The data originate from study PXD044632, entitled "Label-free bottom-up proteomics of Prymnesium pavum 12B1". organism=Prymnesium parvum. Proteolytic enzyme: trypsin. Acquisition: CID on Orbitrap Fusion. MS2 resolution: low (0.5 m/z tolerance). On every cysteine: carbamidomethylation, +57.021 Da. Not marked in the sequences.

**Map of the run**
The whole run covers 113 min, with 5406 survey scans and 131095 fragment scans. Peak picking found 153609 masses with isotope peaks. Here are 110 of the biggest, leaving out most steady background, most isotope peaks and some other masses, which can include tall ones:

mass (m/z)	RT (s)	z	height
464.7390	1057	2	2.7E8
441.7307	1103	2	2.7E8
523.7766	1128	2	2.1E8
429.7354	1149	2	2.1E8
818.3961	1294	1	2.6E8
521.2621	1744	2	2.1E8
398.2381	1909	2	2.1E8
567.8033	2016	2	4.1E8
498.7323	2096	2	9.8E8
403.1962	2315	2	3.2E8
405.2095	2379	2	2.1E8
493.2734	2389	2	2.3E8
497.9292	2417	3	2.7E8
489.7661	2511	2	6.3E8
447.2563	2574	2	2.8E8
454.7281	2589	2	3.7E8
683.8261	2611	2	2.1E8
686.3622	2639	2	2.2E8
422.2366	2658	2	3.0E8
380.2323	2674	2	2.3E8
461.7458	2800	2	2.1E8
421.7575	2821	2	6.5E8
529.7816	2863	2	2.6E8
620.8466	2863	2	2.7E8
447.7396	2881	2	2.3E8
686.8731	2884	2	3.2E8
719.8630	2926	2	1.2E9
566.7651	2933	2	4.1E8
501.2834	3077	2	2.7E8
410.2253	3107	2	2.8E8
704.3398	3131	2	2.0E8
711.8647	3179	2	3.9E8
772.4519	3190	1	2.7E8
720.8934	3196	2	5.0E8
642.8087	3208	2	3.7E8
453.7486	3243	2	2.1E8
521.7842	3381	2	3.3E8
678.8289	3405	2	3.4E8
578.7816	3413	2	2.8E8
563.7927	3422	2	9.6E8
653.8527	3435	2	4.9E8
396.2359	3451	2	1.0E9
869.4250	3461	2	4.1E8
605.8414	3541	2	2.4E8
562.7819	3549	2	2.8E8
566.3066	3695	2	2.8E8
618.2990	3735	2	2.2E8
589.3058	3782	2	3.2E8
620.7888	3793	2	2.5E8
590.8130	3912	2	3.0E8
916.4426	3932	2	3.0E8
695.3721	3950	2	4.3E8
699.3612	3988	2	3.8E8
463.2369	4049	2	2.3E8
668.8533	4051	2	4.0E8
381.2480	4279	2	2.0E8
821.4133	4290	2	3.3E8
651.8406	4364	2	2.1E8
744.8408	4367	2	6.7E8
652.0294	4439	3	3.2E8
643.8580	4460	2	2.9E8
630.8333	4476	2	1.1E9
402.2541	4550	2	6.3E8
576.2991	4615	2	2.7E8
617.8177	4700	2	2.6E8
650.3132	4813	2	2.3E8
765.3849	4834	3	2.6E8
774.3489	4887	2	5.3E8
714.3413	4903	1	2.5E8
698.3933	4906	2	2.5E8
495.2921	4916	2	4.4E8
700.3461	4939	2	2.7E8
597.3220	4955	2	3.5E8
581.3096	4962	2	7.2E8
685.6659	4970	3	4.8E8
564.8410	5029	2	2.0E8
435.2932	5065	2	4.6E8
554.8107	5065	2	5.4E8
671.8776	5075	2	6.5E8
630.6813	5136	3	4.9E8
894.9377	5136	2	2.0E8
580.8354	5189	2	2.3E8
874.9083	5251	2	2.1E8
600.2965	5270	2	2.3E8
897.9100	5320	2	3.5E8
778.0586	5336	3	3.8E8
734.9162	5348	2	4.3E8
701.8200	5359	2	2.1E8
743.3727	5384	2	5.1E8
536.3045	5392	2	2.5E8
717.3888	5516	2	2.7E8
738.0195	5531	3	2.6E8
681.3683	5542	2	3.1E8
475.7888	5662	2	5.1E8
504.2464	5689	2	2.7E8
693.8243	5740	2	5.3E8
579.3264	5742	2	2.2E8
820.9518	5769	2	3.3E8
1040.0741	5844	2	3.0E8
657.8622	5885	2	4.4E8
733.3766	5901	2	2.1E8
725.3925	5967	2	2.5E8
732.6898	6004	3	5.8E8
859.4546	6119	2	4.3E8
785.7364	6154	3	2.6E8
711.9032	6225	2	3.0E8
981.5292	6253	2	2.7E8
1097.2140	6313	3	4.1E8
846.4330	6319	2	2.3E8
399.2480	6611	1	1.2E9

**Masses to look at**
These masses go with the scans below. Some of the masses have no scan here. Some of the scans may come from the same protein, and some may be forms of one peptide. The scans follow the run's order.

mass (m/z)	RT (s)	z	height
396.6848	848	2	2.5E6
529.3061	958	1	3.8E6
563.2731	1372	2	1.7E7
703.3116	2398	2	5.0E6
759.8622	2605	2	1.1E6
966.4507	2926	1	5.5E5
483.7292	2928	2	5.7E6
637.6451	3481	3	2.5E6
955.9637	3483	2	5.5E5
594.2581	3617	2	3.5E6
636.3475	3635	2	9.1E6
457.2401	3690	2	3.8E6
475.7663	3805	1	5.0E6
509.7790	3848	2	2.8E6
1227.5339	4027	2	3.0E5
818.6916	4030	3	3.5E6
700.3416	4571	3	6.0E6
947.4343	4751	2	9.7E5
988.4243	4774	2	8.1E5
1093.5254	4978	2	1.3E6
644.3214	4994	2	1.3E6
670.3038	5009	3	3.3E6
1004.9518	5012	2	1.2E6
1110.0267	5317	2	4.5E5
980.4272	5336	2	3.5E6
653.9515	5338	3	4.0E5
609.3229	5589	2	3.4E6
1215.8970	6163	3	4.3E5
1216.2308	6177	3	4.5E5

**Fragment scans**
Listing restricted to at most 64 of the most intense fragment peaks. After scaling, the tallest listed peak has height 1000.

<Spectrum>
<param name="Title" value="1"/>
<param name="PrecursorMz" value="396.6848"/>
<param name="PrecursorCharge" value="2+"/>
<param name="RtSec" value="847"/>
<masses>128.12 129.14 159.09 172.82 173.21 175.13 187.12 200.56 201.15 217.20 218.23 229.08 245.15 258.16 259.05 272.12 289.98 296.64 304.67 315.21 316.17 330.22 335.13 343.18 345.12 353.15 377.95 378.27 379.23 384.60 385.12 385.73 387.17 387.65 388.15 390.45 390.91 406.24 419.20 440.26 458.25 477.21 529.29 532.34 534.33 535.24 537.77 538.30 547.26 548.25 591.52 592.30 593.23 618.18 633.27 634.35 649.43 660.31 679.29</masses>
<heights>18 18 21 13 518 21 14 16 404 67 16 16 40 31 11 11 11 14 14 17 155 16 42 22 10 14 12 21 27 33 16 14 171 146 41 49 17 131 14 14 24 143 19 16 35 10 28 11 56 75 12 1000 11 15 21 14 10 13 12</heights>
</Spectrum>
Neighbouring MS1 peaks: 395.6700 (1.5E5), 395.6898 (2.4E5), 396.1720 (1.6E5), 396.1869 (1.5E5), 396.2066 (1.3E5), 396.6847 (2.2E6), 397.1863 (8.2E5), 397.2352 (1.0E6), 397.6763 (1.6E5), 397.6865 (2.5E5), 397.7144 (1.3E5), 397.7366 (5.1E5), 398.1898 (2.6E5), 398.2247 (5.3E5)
Hits: {"SLDAACR": "99%"}
Fragment assignments: 592.30 [y5]; 173.21 [a2]; 201.15 [b2]; 387.17 [b4]; 316.17 [b3]; 387.65 [precursor-H2O++]; 477.21 [y4]; 406.24 [y3]; 335.13 [y2]; 458.25 [b5]; 175.13 [y1]; 593.23 [y5 isotope]

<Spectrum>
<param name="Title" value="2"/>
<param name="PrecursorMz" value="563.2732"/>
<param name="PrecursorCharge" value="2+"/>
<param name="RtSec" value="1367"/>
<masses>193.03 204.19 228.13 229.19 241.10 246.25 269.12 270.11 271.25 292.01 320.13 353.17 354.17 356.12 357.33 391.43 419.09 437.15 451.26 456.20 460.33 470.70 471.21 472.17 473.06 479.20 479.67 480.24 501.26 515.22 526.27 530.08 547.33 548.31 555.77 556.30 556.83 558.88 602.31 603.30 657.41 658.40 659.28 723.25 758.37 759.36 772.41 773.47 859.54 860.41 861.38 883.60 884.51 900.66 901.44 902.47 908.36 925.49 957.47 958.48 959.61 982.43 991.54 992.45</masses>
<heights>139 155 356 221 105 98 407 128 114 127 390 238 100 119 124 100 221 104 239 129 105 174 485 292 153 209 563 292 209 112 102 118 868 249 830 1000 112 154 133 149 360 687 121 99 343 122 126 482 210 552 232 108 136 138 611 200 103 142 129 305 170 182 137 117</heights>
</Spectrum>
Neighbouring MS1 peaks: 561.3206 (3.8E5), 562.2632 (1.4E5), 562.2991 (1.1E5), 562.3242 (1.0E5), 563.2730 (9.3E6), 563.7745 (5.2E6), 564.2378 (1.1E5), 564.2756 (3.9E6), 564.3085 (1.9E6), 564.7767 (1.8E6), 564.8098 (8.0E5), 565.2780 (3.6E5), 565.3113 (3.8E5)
Hits: unidentified

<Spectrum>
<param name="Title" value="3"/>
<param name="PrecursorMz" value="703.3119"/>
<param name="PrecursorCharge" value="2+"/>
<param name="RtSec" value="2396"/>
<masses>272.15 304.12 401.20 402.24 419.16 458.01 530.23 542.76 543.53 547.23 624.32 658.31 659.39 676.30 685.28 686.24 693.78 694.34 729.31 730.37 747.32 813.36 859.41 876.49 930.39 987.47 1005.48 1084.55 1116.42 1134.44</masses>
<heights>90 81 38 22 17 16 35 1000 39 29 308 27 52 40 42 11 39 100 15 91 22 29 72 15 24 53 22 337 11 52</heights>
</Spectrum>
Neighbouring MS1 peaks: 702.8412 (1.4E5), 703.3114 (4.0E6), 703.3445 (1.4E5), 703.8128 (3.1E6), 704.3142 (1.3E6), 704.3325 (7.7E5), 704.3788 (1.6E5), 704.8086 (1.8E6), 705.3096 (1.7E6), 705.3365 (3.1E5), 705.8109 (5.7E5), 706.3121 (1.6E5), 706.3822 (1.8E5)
Hits: {"ASYPGAEAEEEPR": "99%"}
Fragment assignments: 542.76 [y10++]; 1084.55 [y10]; 624.32 [y11++]; 694.34 [precursor-H2O++]; 730.37 [y6]; 272.15 [y2]; 304.12 [b3-H2O]; 859.41 [y7]; 659.39 [y5]; 1134.44 [b11]; 676.30 [b7]; 530.23 [y4]; 547.23 [b6]; 658.31 [b7-H2O]; 930.39 [y8]; 747.32 [b8]; 1005.48 [b10]; 419.16 [b4]; 729.31 [b8-H2O]; 1116.42 [b11-H2O]

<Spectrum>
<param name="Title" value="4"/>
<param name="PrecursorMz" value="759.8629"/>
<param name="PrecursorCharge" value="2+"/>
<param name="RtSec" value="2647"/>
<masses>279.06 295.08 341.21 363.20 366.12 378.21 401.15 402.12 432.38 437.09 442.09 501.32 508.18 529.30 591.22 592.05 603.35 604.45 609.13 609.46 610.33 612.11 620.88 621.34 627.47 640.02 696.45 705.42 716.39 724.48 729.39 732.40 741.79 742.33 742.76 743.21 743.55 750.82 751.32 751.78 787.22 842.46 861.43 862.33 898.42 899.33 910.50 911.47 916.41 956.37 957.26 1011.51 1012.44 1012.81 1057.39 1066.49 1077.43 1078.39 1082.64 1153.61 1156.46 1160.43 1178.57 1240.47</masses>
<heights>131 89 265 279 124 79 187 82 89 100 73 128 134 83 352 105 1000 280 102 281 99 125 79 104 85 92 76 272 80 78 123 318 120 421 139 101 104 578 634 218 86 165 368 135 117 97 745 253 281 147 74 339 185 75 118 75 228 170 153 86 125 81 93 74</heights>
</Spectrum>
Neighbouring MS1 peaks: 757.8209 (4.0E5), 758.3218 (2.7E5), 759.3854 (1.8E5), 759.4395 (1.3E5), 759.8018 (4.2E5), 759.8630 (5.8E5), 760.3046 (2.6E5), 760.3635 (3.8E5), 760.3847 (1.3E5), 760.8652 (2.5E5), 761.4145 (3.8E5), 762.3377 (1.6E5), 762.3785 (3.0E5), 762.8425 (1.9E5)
Hits: {"YMAAATPAGADGTPPK": "99%"}
Fragment assignments: 910.50 [y10]; 751.32 [precursor-H2O++]; 742.33 [y8]; 591.22 [b6-H2O]; 1011.51 [y11]; 609.46 [b6]; 341.21 [y3]; 911.47 [y10 isotope]; 1077.43 [b12]; 1012.44 [y11 isotope]; 1078.39 [b12 isotope]; 1082.64 [y12]; 508.18 [b5]; 366.12 [b3]; 592.05 [b6-H2O isotope]; 437.09 [b4]; 610.33 [b6 isotope]; 1178.57 [b13]; 295.08 [b2]; 1153.61 [y13]; 1160.43 [b13-H2O]; 724.48 [y8-H2O]; 442.09 [y4]

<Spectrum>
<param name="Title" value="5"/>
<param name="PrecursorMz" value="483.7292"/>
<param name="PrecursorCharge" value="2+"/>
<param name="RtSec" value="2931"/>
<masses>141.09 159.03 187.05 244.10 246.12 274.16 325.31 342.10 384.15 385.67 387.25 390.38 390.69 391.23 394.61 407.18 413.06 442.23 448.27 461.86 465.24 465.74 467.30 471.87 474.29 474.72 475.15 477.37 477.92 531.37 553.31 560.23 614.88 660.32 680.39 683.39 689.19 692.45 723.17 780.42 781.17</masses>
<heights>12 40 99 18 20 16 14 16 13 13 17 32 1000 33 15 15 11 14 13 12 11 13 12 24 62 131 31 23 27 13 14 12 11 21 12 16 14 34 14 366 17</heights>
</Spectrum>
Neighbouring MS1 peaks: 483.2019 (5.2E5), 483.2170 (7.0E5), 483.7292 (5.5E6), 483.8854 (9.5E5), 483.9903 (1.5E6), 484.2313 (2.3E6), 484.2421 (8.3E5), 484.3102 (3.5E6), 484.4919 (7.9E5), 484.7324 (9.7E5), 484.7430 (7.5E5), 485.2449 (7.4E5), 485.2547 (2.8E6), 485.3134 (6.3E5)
Hits: {"GEPEFYPK": "98%"}
Fragment assignments: 390.69 [y6++]; 780.42 [y6]; 474.72 [precursor-H2O++]; 187.05 [b2]; 159.03 [a2]

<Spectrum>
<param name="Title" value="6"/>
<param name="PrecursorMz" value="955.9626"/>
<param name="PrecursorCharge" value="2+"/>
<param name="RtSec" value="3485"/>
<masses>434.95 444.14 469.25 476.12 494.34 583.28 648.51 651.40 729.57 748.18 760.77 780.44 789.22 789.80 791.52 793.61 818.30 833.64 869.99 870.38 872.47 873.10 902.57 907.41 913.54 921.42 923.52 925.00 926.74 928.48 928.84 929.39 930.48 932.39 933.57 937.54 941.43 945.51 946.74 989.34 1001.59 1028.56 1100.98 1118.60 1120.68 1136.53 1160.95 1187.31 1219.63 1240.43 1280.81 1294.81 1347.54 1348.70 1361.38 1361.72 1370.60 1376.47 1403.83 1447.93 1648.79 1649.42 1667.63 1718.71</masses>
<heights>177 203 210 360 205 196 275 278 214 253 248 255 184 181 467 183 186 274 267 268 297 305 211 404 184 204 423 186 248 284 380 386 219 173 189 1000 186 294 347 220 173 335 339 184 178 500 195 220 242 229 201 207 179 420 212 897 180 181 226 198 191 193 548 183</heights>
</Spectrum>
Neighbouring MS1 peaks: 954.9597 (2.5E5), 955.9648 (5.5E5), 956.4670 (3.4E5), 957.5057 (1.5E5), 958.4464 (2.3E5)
Hits: {"SFVSEPKPSMGGAQTYPK": "90%"}
Fragment assignments: 1361.72 [y13]; 1667.63 [b16]; 1136.53 [y11]; 946.74 [precursor-H2O++]; 872.47 [b8]; 1403.83 [b14]; 941.43 [b9-H2O]; 1118.60 [y11-H2O]

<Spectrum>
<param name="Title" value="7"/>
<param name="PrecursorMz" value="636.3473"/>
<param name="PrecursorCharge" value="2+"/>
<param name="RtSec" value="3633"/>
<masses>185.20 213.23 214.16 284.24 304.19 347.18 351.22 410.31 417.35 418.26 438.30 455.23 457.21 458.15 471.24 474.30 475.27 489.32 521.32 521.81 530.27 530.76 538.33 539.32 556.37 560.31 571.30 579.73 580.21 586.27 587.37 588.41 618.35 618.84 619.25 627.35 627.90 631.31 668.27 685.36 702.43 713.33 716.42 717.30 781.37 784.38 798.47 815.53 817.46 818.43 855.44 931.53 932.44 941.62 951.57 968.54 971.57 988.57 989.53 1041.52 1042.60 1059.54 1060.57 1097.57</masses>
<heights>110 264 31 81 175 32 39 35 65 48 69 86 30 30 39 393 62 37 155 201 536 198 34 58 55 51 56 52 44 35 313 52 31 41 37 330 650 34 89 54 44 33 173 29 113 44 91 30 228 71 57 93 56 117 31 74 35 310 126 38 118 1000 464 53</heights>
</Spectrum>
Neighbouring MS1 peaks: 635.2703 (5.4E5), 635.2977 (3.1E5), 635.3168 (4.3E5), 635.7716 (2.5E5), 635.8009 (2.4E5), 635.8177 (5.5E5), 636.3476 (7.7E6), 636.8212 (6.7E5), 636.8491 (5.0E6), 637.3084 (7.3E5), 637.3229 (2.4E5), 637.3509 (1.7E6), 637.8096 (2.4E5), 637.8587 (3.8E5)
Hits: {"LVAGNTELGIER": "99%"}
Fragment assignments: 1059.54 [y10]; 530.27 [y10++]; 1060.57 [y10 isotope]; 474.30 [y4]; 627.35 [precursor-H2O++]; 587.37 [y5]; 988.57 [y9]; 213.23 [b2]; 817.46 [y7]; 304.19 [y2]; 716.42 [y6]; 521.32 [y10-H2O++]; 989.53 [y9 isotope]; 1042.60 [y10-NH3]; 781.37 [b8-NH3]; 185.20 [a2]; 931.53 [y8]; 798.47 [b8]; 668.27 [b7-NH3]; 455.23 [b5]; 284.24 [b3]; 968.54 [b10]; 818.43 [y7 isotope]; 438.30 [b5-NH3]; 417.35 [y3]; 475.27 [y4 isotope]; 539.32 [b6-NH3]; 855.44 [b9]; 932.44 [y8 isotope]; 556.37 [b6]; 685.36 [b7]; 1097.57 [b11]; 588.41 [y5 isotope]; 1041.52 [y10-H2O]; 971.57 [y9-NH3]; 538.33 [b6-H2O]; 951.57 [b10-NH3]; 717.30 [y6 isotope]

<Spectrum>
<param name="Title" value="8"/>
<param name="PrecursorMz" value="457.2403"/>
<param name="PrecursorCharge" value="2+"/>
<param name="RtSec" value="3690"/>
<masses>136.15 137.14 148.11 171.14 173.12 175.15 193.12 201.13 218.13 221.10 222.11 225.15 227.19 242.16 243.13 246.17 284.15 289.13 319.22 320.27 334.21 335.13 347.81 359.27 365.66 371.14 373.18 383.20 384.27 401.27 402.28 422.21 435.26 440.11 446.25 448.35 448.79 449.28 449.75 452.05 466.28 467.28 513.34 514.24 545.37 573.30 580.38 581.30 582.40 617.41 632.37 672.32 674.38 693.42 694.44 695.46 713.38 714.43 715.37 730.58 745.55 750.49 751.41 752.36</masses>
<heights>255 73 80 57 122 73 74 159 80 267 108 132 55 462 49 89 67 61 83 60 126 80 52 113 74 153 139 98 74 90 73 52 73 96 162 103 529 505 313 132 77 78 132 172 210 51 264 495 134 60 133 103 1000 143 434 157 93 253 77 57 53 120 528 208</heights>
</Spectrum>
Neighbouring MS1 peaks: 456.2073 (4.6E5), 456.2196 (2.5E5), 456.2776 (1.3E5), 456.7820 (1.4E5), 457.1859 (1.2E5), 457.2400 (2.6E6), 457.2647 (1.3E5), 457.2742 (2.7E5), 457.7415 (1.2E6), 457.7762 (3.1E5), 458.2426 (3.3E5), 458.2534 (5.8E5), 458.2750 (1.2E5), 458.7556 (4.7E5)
Hits: {"YGINFTAK": "99%"}
Fragment assignments: 221.10 [b2]; 580.38 [y5]; 201.13 [y2-NH3]; 693.42 [y6]; 334.21 [b3]; 750.49 [y7]; 319.22 [y3]; 218.13 [y2]; 466.28 [y4]; 193.12 [a2]

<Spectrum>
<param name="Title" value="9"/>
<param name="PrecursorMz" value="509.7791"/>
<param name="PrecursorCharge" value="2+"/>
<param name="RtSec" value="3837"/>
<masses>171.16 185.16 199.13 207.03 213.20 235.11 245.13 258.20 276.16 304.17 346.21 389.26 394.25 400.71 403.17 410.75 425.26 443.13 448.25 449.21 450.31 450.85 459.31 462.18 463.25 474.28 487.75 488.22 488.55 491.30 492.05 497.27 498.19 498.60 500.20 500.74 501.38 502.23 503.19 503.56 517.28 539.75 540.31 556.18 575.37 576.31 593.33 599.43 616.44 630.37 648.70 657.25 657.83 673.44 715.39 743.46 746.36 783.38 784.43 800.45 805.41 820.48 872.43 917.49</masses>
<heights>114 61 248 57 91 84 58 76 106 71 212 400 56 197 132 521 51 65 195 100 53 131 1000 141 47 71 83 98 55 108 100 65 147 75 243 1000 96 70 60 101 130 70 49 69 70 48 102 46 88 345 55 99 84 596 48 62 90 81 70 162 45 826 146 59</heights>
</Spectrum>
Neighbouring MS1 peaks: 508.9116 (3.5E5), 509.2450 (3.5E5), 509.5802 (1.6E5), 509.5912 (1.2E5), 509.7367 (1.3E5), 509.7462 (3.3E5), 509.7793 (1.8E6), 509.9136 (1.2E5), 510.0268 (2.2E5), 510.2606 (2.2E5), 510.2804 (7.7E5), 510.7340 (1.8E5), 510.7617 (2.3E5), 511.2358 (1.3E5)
Hits: {"TPFGQVLEK": "98%"}
Fragment assignments: 459.31 [y8++]; 500.74 [precursor-H2O++]; 820.48 [y7]; 673.44 [y6]; 410.75 [y7++]; 389.26 [y3]; 630.37 [b6]; 199.13 [b2]; 346.21 [b3]; 872.43 [b8]; 403.17 [b4]; 171.16 [a2]; 276.16 [y2]; 488.22 [y4]; 616.44 [y5]; 258.20 [y2-H2O]; 743.46 [b7]; 917.49 [y8]; 715.39 [a7]; 599.43 [y5-NH3]

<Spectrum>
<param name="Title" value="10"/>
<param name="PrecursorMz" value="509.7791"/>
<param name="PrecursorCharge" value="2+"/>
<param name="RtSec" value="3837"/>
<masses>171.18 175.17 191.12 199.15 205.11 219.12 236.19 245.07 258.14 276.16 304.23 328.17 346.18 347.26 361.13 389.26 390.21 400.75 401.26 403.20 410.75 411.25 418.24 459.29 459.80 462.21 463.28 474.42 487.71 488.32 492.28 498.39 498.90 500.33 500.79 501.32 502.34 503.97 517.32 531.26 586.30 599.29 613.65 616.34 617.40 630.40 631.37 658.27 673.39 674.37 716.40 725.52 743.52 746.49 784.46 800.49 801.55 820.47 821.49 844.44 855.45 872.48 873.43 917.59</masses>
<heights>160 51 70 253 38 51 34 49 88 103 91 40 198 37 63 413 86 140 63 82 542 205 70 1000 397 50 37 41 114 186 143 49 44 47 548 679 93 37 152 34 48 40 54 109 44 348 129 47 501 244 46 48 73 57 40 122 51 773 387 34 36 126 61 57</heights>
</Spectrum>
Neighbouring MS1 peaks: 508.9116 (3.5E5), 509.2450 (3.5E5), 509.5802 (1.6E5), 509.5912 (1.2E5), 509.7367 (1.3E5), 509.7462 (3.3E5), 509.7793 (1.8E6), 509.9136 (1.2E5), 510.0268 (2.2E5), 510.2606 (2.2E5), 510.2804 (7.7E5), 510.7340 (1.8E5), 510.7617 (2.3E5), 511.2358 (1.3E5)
The same precursor as scan 9 and at about the same time. Shared peaks include scan 9's y3, y4, y5, y6, y7, y7++, y8 and y8++.
Hits: {"TPFGQVLEK": "99%"}
Fragment assignments: 459.29 [y8++]; 820.47 [y7]; 500.79 [precursor-H2O++]; 410.75 [y7++]; 673.39 [y6]; 389.26 [y3]; 821.49 [y7 isotope]; 630.40 [b6]; 199.15 [b2]; 674.37 [y6 isotope]; 346.18 [b3]; 488.32 [y4]; 171.18 [a2]; 631.37 [b6 isotope]; 872.48 [b8]; 616.34 [y5]; 276.16 [y2]; 258.14 [y2-H2O]; 390.21 [y3 isotope]; 403.20 [b4]; 743.52 [b7]; 873.43 [b8 isotope]; 917.59 [y8]; 725.52 [b7-H2O]; 617.40 [y5 isotope]; 328.17 [b3-H2O]; 599.29 [y5-NH3]; 855.45 [b8-NH3]; 531.26 [b5]; 844.44 [a8]

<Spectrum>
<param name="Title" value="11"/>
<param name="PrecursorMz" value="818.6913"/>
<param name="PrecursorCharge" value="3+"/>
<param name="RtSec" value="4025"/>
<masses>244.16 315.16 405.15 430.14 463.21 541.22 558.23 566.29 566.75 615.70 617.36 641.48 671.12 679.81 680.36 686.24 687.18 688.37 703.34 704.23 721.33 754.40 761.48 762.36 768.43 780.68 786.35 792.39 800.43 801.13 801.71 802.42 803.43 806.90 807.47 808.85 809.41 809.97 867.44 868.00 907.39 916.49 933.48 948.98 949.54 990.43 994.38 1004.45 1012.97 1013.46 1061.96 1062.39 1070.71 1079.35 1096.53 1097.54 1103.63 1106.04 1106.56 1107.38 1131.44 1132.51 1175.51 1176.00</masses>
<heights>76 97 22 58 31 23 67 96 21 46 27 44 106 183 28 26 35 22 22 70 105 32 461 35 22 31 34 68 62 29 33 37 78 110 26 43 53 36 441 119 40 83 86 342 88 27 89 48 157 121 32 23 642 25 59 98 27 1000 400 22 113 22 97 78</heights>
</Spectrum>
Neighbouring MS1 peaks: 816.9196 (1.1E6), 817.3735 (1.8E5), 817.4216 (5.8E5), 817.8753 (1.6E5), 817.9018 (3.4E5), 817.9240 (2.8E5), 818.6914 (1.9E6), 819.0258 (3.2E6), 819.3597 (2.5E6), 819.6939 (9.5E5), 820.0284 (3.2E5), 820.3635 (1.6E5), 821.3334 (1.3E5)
Hits: {"NEADQYVLYQVHSDNSQCAGR": "99%"}
Fragment assignments: 1106.04 [y19++]; 1070.71 [y18++]; 761.48 [y13++]; 867.44 [y15++]; 948.98 [y16++]; 679.81 [y12++]; 1012.97 [y17++]; 1131.44 [y10]; 721.33 [b6]; 315.16 [b3]; 566.29 [y10++]; 994.38 [y9]; 933.48 [b8]; 916.49 [b8-NH3]; 803.43 [b7-NH3]; 244.16 [b2]; 792.39 [y7]; 558.23 [b5]; 1096.53 [b9]; 430.14 [b4]; 907.39 [y8]; 802.42 [b7-H2O]; 463.21 [y4]; 541.22 [b5-NH3]; 1132.51 [y10 isotope]; 703.34 [b6-H2O]

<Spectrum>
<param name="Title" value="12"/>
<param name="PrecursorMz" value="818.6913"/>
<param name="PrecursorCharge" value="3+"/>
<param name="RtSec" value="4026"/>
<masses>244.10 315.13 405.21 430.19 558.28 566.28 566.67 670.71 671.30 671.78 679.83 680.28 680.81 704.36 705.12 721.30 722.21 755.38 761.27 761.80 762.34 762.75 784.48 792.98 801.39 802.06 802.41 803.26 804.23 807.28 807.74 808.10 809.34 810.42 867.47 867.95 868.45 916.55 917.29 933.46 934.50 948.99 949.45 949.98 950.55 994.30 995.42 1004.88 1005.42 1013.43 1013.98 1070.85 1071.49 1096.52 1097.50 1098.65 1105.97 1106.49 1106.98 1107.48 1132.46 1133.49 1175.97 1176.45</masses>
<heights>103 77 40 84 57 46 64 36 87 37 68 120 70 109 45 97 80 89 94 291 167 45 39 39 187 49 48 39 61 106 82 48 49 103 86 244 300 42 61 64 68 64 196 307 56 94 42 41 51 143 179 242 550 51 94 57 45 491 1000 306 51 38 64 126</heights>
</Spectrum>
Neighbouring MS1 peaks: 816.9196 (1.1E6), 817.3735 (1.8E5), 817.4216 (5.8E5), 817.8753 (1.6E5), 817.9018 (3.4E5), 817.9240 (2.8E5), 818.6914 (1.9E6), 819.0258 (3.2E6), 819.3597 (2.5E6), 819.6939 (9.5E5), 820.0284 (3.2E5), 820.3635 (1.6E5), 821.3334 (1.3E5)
The same precursor as scan 11 and at about the same time. The peaks in common include that scan's y10++, y12++, y13++, y15++, y16++, y17++, y18++ and y19++.
Hits: {"NEADQYVLYQVHSDNSQCAGR": "90%"}
Fragment assignments: 1106.49 [y19++]; 761.80 [y13++]; 1070.85 [y18++]; 1013.43 [y17++]; 680.28 [y12++]; 704.36 [b6-NH3]; 244.10 [b2]; 721.30 [b6]; 994.30 [y9]; 867.47 [y15++]; 430.19 [b4]; 315.13 [b3]; 948.99 [y16++]; 933.46 [b8]; 558.28 [b5]; 1096.52 [b9]; 566.28 [y10++]; 995.42 [y9 isotope]

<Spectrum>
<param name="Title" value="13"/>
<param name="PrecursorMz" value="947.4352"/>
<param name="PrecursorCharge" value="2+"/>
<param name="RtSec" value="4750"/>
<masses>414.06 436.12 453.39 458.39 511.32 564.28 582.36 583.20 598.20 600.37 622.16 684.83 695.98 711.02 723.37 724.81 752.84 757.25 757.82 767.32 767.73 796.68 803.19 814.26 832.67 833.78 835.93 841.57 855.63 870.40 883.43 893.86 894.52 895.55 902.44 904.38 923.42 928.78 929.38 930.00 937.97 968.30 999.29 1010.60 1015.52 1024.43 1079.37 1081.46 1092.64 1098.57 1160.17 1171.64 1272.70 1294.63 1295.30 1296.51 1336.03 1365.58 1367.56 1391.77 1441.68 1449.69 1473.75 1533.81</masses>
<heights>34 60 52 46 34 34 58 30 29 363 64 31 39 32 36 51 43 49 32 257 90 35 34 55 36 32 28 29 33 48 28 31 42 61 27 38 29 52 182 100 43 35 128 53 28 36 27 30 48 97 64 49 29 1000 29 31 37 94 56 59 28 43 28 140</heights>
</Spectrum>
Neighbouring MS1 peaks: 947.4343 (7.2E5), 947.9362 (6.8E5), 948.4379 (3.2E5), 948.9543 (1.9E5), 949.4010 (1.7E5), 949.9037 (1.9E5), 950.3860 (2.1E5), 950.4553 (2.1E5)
Hits: {"SSADPAAPVVEFTSDSADK": "99%"}
Fragment assignments: 1294.63 [y12]; 600.37 [b7]; 767.32 [y15++]; 1533.81 [y15]; 999.29 [y9]; 1098.57 [y10]; 1365.58 [y13]; 622.16 [y6]; 895.55 [b10]; 582.36 [b7-H2O]; 1171.64 [b12]; 870.40 [y8]; 458.39 [b5]; 1024.43 [b11]; 723.37 [y7]; 511.32 [b6-H2O]; 1081.46 [y10-NH3]; 583.20 [b7-H2O isotope]; 1272.70 [b13]

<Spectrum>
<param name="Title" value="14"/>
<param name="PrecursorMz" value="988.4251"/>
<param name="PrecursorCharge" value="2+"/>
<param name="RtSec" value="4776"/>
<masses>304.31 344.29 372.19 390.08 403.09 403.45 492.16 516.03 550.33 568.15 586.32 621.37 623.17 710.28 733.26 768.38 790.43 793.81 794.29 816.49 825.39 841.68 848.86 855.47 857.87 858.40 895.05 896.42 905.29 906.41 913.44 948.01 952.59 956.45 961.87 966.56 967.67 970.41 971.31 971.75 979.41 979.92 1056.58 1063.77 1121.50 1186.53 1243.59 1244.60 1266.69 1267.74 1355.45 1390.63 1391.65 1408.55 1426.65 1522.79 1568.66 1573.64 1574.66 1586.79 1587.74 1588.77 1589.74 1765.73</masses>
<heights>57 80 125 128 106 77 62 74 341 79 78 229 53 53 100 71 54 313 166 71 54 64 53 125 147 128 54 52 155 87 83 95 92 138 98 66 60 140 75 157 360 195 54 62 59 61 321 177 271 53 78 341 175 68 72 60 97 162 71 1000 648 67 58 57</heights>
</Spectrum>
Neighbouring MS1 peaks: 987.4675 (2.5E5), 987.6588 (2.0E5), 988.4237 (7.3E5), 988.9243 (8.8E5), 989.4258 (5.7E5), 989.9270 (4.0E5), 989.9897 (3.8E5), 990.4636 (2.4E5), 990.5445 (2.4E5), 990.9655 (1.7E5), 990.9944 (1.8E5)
Hits: {"CTQPVM(+15.99)GDSESFAFVER": "99%"}
Fragment assignments: 1586.79 [y14]; 1587.74 [y14 isotope]; 979.41 [precursor-H2O++]; 550.33 [y4]; 1390.63 [y12]; 1243.59 [y11]; 793.81 [y14++]; 621.37 [y5]; 1244.60 [y11 isotope]; 1391.65 [y12 isotope]; 1573.64 [b14]; 905.29 [b8]; 857.87 [y15++]; 390.08 [b3]; 855.47 [y7]; 372.19 [b3-H2O]; 403.09 [y3]; 733.26 [b6]; 1568.66 [y14-H2O]; 906.41 [b8 isotope]; 568.15 [b5-H2O]; 1355.45 [b12]; 586.32 [b5]; 1426.65 [b13]; 1574.66 [b14 isotope]; 768.38 [y6]; 1408.55 [b13-H2O]; 966.56 [y8-H2O]; 1186.53 [y10]; 1121.50 [b10]; 304.31 [y2]; 790.43 [b7]; 848.86 [y15-H2O++]

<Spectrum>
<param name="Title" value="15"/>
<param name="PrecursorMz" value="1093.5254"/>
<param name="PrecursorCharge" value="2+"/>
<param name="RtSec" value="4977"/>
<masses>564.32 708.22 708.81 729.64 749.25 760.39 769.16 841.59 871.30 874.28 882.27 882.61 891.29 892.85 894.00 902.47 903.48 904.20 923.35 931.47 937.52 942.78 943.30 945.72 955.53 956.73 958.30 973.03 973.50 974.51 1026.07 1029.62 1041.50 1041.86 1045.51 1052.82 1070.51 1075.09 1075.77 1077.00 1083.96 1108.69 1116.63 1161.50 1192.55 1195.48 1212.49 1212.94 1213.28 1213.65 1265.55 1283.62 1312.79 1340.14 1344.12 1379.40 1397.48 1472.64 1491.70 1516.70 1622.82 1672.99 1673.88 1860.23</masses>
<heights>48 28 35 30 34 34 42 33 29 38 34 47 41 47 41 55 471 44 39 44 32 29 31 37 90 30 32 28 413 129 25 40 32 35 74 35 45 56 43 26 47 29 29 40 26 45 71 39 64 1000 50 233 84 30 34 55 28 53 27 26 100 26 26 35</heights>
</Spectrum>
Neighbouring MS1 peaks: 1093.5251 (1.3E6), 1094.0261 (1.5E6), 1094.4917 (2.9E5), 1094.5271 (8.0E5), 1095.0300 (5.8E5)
Hits: {"TLQEELCVPAAAPGGQPEYR": "90%"}
Fragment assignments: 1213.65 [y12]; 903.48 [y8]; 973.50 [b8]; 1283.62 [b12]; 974.51 [y9]; 1622.82 [b16]; 955.53 [b8-H2O]; 1312.79 [y13]; 1045.51 [y10]; 1212.49 [b11]; 1472.64 [y14]; 564.32 [y4]; 1070.51 [b9]; 874.28 [b7]; 749.25 [y6]; 956.73 [b8-H2O isotope]; 1116.63 [y11]

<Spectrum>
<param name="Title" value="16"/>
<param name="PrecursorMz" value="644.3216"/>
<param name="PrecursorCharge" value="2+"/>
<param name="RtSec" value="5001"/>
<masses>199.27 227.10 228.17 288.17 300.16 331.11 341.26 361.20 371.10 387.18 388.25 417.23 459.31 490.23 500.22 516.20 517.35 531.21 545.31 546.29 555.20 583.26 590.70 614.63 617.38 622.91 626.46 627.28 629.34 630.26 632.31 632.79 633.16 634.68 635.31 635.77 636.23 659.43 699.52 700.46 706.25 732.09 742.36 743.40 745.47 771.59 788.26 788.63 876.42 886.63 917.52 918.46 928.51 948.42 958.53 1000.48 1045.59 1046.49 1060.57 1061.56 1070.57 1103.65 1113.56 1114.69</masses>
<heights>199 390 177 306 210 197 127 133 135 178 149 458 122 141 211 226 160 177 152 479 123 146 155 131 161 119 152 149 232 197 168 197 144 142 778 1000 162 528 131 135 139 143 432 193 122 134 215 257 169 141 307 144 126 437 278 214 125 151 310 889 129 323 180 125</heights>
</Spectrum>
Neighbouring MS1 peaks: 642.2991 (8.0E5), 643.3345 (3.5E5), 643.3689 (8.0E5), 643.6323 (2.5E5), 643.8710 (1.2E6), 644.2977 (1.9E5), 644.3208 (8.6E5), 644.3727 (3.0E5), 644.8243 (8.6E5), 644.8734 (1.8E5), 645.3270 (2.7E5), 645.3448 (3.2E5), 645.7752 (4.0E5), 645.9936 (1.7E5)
Hits: {"EAVAEELEELR": "99%"}
Fragment assignments: 635.31 [precursor-H2O++]; 659.43 [y5]; 546.29 [y4]; 417.23 [y3]; 742.36 [b7]; 917.52 [y7]; 288.17 [y2]; 629.34 [b6]; 1000.48 [b9]; 500.22 [b5]; 300.16 [b3]; 743.40 [b7 isotope]; 1113.56 [b10]; 918.46 [y7 isotope]; 371.10 [b4]; 1070.57 [y9-NH3]; 1114.69 [b10 isotope]; 459.31 [y7++]

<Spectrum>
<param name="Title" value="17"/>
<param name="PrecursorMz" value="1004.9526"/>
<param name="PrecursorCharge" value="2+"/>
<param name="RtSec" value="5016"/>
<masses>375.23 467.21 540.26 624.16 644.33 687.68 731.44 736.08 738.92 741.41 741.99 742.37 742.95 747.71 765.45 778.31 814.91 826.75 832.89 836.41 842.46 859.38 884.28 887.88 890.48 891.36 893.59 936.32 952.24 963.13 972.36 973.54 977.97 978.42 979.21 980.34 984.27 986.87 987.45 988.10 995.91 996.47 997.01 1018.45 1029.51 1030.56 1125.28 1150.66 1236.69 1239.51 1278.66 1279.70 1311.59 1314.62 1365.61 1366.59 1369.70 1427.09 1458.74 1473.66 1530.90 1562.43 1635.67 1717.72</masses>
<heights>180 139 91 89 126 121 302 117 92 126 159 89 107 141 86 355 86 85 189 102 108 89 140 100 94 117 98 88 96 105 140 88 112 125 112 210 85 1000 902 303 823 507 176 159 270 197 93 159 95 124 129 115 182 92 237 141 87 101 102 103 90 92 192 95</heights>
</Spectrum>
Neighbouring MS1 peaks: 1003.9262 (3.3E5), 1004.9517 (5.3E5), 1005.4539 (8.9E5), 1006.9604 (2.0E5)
Hits: {"SFFDMTNHGLQSGPDVEK": "90%"}
Fragment assignments: 995.91 [precursor-H2O++]; 731.44 [y7]; 1029.51 [y10]; 1365.61 [b12]; 980.34 [b8]; 1030.56 [y10 isotope]; 375.23 [y3]; 1150.66 [b10]; 1366.59 [b12 isotope]; 972.36 [y9]; 1278.66 [b11]; 644.33 [y6]; 1279.70 [b11 isotope]; 842.46 [y8-NH3]; 887.88 [y16++]; 859.38 [y8]; 973.54 [y9 isotope]

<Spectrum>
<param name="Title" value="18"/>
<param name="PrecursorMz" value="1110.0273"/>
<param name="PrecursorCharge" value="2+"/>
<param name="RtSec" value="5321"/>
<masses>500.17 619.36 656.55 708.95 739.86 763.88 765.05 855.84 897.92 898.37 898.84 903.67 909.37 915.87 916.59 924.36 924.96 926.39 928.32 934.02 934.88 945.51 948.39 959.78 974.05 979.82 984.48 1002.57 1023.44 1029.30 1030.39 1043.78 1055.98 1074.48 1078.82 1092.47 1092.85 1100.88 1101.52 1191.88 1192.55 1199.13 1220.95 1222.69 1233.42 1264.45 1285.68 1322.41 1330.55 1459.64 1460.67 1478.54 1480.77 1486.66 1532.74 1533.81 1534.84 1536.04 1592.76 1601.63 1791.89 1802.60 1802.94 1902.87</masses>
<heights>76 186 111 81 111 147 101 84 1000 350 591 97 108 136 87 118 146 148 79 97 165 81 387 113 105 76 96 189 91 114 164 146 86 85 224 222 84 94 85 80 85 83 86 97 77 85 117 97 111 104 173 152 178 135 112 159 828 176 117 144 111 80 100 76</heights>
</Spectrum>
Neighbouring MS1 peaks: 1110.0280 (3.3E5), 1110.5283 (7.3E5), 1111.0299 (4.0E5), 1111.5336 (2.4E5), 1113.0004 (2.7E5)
Hits: {"SKPDLSVSNVEESLDGNLCR": "90%"}
Fragment assignments: 1002.57 [y18++]; 619.36 [y5]; 1285.68 [b12]; 1791.89 [y16]; 1100.88 [precursor-H2O++]; 1192.55 [y10]; 928.32 [b9]

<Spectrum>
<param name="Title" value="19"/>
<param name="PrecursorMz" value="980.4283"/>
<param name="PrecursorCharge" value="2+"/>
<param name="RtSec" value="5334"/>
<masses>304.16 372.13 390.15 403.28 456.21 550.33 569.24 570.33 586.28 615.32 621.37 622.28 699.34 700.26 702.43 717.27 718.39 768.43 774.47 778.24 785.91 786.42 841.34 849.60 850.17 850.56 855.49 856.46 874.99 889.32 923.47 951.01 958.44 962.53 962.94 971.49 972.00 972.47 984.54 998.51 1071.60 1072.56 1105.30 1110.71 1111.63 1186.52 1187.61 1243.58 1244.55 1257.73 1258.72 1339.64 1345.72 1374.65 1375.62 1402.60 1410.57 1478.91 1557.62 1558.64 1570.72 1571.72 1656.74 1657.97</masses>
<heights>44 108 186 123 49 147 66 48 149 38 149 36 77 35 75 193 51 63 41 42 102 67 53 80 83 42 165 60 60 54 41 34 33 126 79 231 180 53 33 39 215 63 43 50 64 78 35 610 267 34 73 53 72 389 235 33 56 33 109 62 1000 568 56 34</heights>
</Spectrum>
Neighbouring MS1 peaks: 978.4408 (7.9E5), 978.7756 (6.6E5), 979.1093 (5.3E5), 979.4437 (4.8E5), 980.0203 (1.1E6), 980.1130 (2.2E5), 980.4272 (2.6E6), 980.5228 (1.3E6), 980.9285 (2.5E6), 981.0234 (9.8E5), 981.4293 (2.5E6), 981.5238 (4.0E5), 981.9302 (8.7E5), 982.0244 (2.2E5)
Compared with scan 14, this peptide measures about 15.99 Da lighter. Shared peaks include that scan's y2, y3, y4, y5, y6, y7, y10 and y11. Shifted by that mass: scan 14's b6 to 717.27, b7 to 774.47, b8 to 889.32, b10 to 1105.30, b12 to 1339.64.
Hits: {"CTQPVMGDSESFAFVER": "99%"}
Fragment assignments: 1570.72 [y14]; 1243.58 [y11]; 1571.72 [y14 isotope]; 1374.65 [y12]; 1244.55 [y11 isotope]; 1375.62 [y12 isotope]; 971.49 [precursor-H2O++]; 1071.60 [y9]; 717.27 [b6]; 390.15 [b3]; 855.49 [y7]; 586.28 [b5]; 621.37 [y5]; 550.33 [y4]; 403.28 [y3]; 1557.62 [b14]; 372.13 [b3-H2O]; 785.91 [y14++]; 850.17 [y15++]; 1186.52 [y10]; 699.34 [b6-H2O]; 569.24 [b5-NH3]; 768.43 [y6]; 1072.56 [y9 isotope]; 1558.64 [b14 isotope]; 856.46 [y7 isotope]; 1656.74 [b15]; 1410.57 [b13]; 889.32 [b8]; 1339.64 [b12]; 718.39 [b6 isotope]; 304.16 [y2]; 1105.30 [b10]; 774.47 [b7]; 1187.61 [y10 isotope]; 984.54 [y8]; 958.44 [b9-H2O]

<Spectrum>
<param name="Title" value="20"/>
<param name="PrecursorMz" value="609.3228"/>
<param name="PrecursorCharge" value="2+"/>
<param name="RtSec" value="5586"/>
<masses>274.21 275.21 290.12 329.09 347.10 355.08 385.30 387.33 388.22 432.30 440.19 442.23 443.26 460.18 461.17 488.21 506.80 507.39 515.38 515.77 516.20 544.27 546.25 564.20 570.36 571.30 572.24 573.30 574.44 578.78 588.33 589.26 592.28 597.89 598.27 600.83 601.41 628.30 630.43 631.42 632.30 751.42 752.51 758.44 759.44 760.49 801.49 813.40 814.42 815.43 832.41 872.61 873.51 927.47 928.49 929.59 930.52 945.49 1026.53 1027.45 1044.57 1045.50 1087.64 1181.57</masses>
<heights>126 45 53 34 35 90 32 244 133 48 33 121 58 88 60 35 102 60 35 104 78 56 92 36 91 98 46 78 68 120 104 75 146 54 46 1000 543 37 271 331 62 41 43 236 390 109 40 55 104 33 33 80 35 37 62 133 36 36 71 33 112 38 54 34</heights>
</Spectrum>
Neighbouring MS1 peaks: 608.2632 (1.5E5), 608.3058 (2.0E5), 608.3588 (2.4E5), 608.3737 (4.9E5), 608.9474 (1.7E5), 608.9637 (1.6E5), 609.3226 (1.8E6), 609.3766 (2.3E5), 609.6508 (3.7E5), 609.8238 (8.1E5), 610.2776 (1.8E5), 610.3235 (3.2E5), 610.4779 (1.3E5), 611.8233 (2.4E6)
Hits: {"MGTGLQGWLVR": "99%"}
Fragment assignments: 630.43 [y5]; 387.33 [y3]; 758.44 [y6]; 274.21 [y2]; 442.23 [b5-H2O]; 814.42 [b8-NH3]; 588.33 [b6]; 571.30 [b6-NH3]; 570.36 [b6-H2O]; 460.18 [b5]; 573.30 [y4]; 1026.53 [b10-NH3]; 928.49 [y8]; 813.40 [b8-H2O]; 290.12 [b3]; 432.30 [a5]; 572.24 [b6-NH3 isotope]; 628.30 [b7-NH3]; 927.47 [b9-NH3]; 515.38 [y9++]; 347.10 [b4]; 329.09 [b4-H2O]; 1027.45 [b10-NH3 isotope]; 815.43 [b8-NH3 isotope]

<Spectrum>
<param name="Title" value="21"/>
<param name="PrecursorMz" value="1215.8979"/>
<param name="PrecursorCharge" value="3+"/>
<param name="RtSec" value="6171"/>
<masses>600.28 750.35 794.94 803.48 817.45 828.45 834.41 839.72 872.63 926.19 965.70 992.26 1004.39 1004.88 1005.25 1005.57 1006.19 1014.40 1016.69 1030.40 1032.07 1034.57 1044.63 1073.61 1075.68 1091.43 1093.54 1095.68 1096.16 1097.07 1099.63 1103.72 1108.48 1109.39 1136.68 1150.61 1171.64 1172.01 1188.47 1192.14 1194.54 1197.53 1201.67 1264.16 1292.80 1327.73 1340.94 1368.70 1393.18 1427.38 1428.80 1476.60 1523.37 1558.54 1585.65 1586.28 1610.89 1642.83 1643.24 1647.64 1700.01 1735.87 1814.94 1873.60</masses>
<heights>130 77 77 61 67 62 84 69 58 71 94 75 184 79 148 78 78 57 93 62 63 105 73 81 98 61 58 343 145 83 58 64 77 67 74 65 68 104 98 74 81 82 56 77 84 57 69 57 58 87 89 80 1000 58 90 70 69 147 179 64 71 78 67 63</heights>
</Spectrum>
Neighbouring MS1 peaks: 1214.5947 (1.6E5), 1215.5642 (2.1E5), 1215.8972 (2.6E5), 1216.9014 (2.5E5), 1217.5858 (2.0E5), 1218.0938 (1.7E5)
Hits: {"SSADPAAPVVEFTSDSADKLASASCSTPYVASDAAAK isolated at M+1": "90%"}
Fragment assignments: 1523.37 [y30++]; 1095.68 [y33+++]; 1642.83 [y33++]; 600.28 [b7]; 1585.65 [y16]; 1427.38 [y14]; 1735.87 [y35++]; 1171.64 [b12]; 1030.40 [b21++]; 1093.54 [y11]

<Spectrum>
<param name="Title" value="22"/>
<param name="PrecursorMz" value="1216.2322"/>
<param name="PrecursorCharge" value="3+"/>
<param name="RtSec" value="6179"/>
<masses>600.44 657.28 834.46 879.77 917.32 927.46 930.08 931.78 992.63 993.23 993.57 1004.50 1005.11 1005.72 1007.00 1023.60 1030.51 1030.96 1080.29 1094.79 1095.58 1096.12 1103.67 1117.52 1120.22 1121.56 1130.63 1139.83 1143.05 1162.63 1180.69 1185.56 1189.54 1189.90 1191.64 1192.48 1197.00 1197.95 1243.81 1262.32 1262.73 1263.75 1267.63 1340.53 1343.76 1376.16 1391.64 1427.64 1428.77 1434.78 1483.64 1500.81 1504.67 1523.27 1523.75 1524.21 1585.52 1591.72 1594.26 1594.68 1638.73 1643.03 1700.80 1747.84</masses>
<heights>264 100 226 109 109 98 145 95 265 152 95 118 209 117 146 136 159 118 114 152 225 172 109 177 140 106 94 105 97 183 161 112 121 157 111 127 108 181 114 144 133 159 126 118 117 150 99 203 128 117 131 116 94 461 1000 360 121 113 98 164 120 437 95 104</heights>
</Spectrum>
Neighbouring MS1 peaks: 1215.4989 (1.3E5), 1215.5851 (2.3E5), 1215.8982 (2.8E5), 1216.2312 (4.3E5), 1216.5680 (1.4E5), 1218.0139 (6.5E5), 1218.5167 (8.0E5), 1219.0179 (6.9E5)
Hits: {"SSADPAAPVVEFTSDSADKLASASCSTPYVASDAAAK isolated at M+2": "90%"}
Fragment assignments: 1523.27 [y30++]; 1643.03 [y33++]; 992.63 [y10]; 600.44 [b7]; 1427.64 [y14]; 1162.63 [y12-H2O]; 1594.68 [y32++]; 1180.69 [y12]; 1030.51 [b21++]; 1007.00 [y20++]; 1428.77 [y14 isotope]; 1340.53 [y13]; 1747.84 [b18]; 1700.80 [y34++]

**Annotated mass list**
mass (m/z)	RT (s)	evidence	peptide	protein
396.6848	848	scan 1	SLDAACR	xanthine dehydrogenase (A0AB34ISG0)
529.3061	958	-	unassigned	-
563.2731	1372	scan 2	unassigned	-
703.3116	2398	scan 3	ASYPGAEAEEEPR	xanthine dehydrogenase (A0AB34ISG0)
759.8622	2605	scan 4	YMAAATPAGADGTPPK	xanthine dehydrogenase (A0AB34ISG0)
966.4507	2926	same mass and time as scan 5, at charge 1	GEPEFYPK	Amine oxidase (A0AB34JZH2)
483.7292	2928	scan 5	GEPEFYPK	Amine oxidase (A0AB34JZH2)
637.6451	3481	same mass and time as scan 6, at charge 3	SFVSEPKPSMGGAQTYPK	xanthine dehydrogenase (A0AB34ISG0)
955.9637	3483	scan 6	SFVSEPKPSMGGAQTYPK	xanthine dehydrogenase (A0AB34ISG0)
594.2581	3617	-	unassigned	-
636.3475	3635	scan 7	LVAGNTELGIER	xanthine dehydrogenase (A0AB34ISG0)
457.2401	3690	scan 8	YGINFTAK	xanthine dehydrogenase (A0AB34ISG0)
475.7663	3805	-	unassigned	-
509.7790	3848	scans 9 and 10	TPFGQVLEK	xanthine dehydrogenase (A0AB34ISG0)
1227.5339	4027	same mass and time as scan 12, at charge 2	NEADQYVLYQVHSDNSQCAGR	Amine oxidase (A0AB34JZH2)
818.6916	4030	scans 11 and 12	NEADQYVLYQVHSDNSQCAGR	Amine oxidase (A0AB34JZH2)
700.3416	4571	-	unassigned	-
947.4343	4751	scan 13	SSADPAAPVVEFTSDSADK	xanthine dehydrogenase (A0AB34ISG0)
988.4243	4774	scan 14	CTQPVM(+15.99)GDSESFAFVER	Amine oxidase (A0AB34JZH2)
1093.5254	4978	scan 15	TLQEELCVPAAAPGGQPEYR	xanthine dehydrogenase (A0AB34ISG0)
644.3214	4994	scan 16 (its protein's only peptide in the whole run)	EAVAEELEELR	AB hydrolase-1 domain-containing protein (A0AB34JBD2) (rests on one peptide)
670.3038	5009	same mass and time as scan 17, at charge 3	SFFDMTNHGLQSGPDVEK	xanthine dehydrogenase (A0AB34ISG0)
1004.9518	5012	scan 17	SFFDMTNHGLQSGPDVEK	xanthine dehydrogenase (A0AB34ISG0)
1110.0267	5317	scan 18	SKPDLSVSNVEESLDGNLCR	xanthine dehydrogenase (A0AB34ISG0)
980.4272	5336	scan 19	CTQPVMGDSESFAFVER	Amine oxidase (A0AB34JZH2)
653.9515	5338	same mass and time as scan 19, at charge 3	CTQPVMGDSESFAFVER	Amine oxidase (A0AB34JZH2)
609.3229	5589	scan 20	MGTGLQGWLVR	xanthine dehydrogenase (A0AB34ISG0)
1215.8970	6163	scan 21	SSADPAAPVVEFTSDSADKLASASCSTPYVASDAAAK isolated at M+1	xanthine dehydrogenase (A0AB34ISG0)
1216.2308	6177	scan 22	SSADPAAPVVEFTSDSADKLASASCSTPYVASDAAAK isolated at M+2	xanthine dehydrogenase (A0AB34ISG0)

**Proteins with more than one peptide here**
- Scans 1, 3, 4, 6, 7, 8, 9, 10, 13, 15, 17, 18, 20, 21 and 22: 13 peptides of xanthine dehydrogenase (AB1Y20_010508, A0AB34ISG0). These scans cover residues 146-165, 203-239, 288-299, 517-543, 590-620, 668-678, 780-797, 921-936, 1034-1042 and 1088-1095 of its 1457 residues.
- Scans 5, 11, 12, 14 and 19: 3 peptides of Amine oxidase (AB1Y20_009129, A0AB34JZH2). These scans cover residues 114-130, 179-186 and 214-234 of its 556 residues.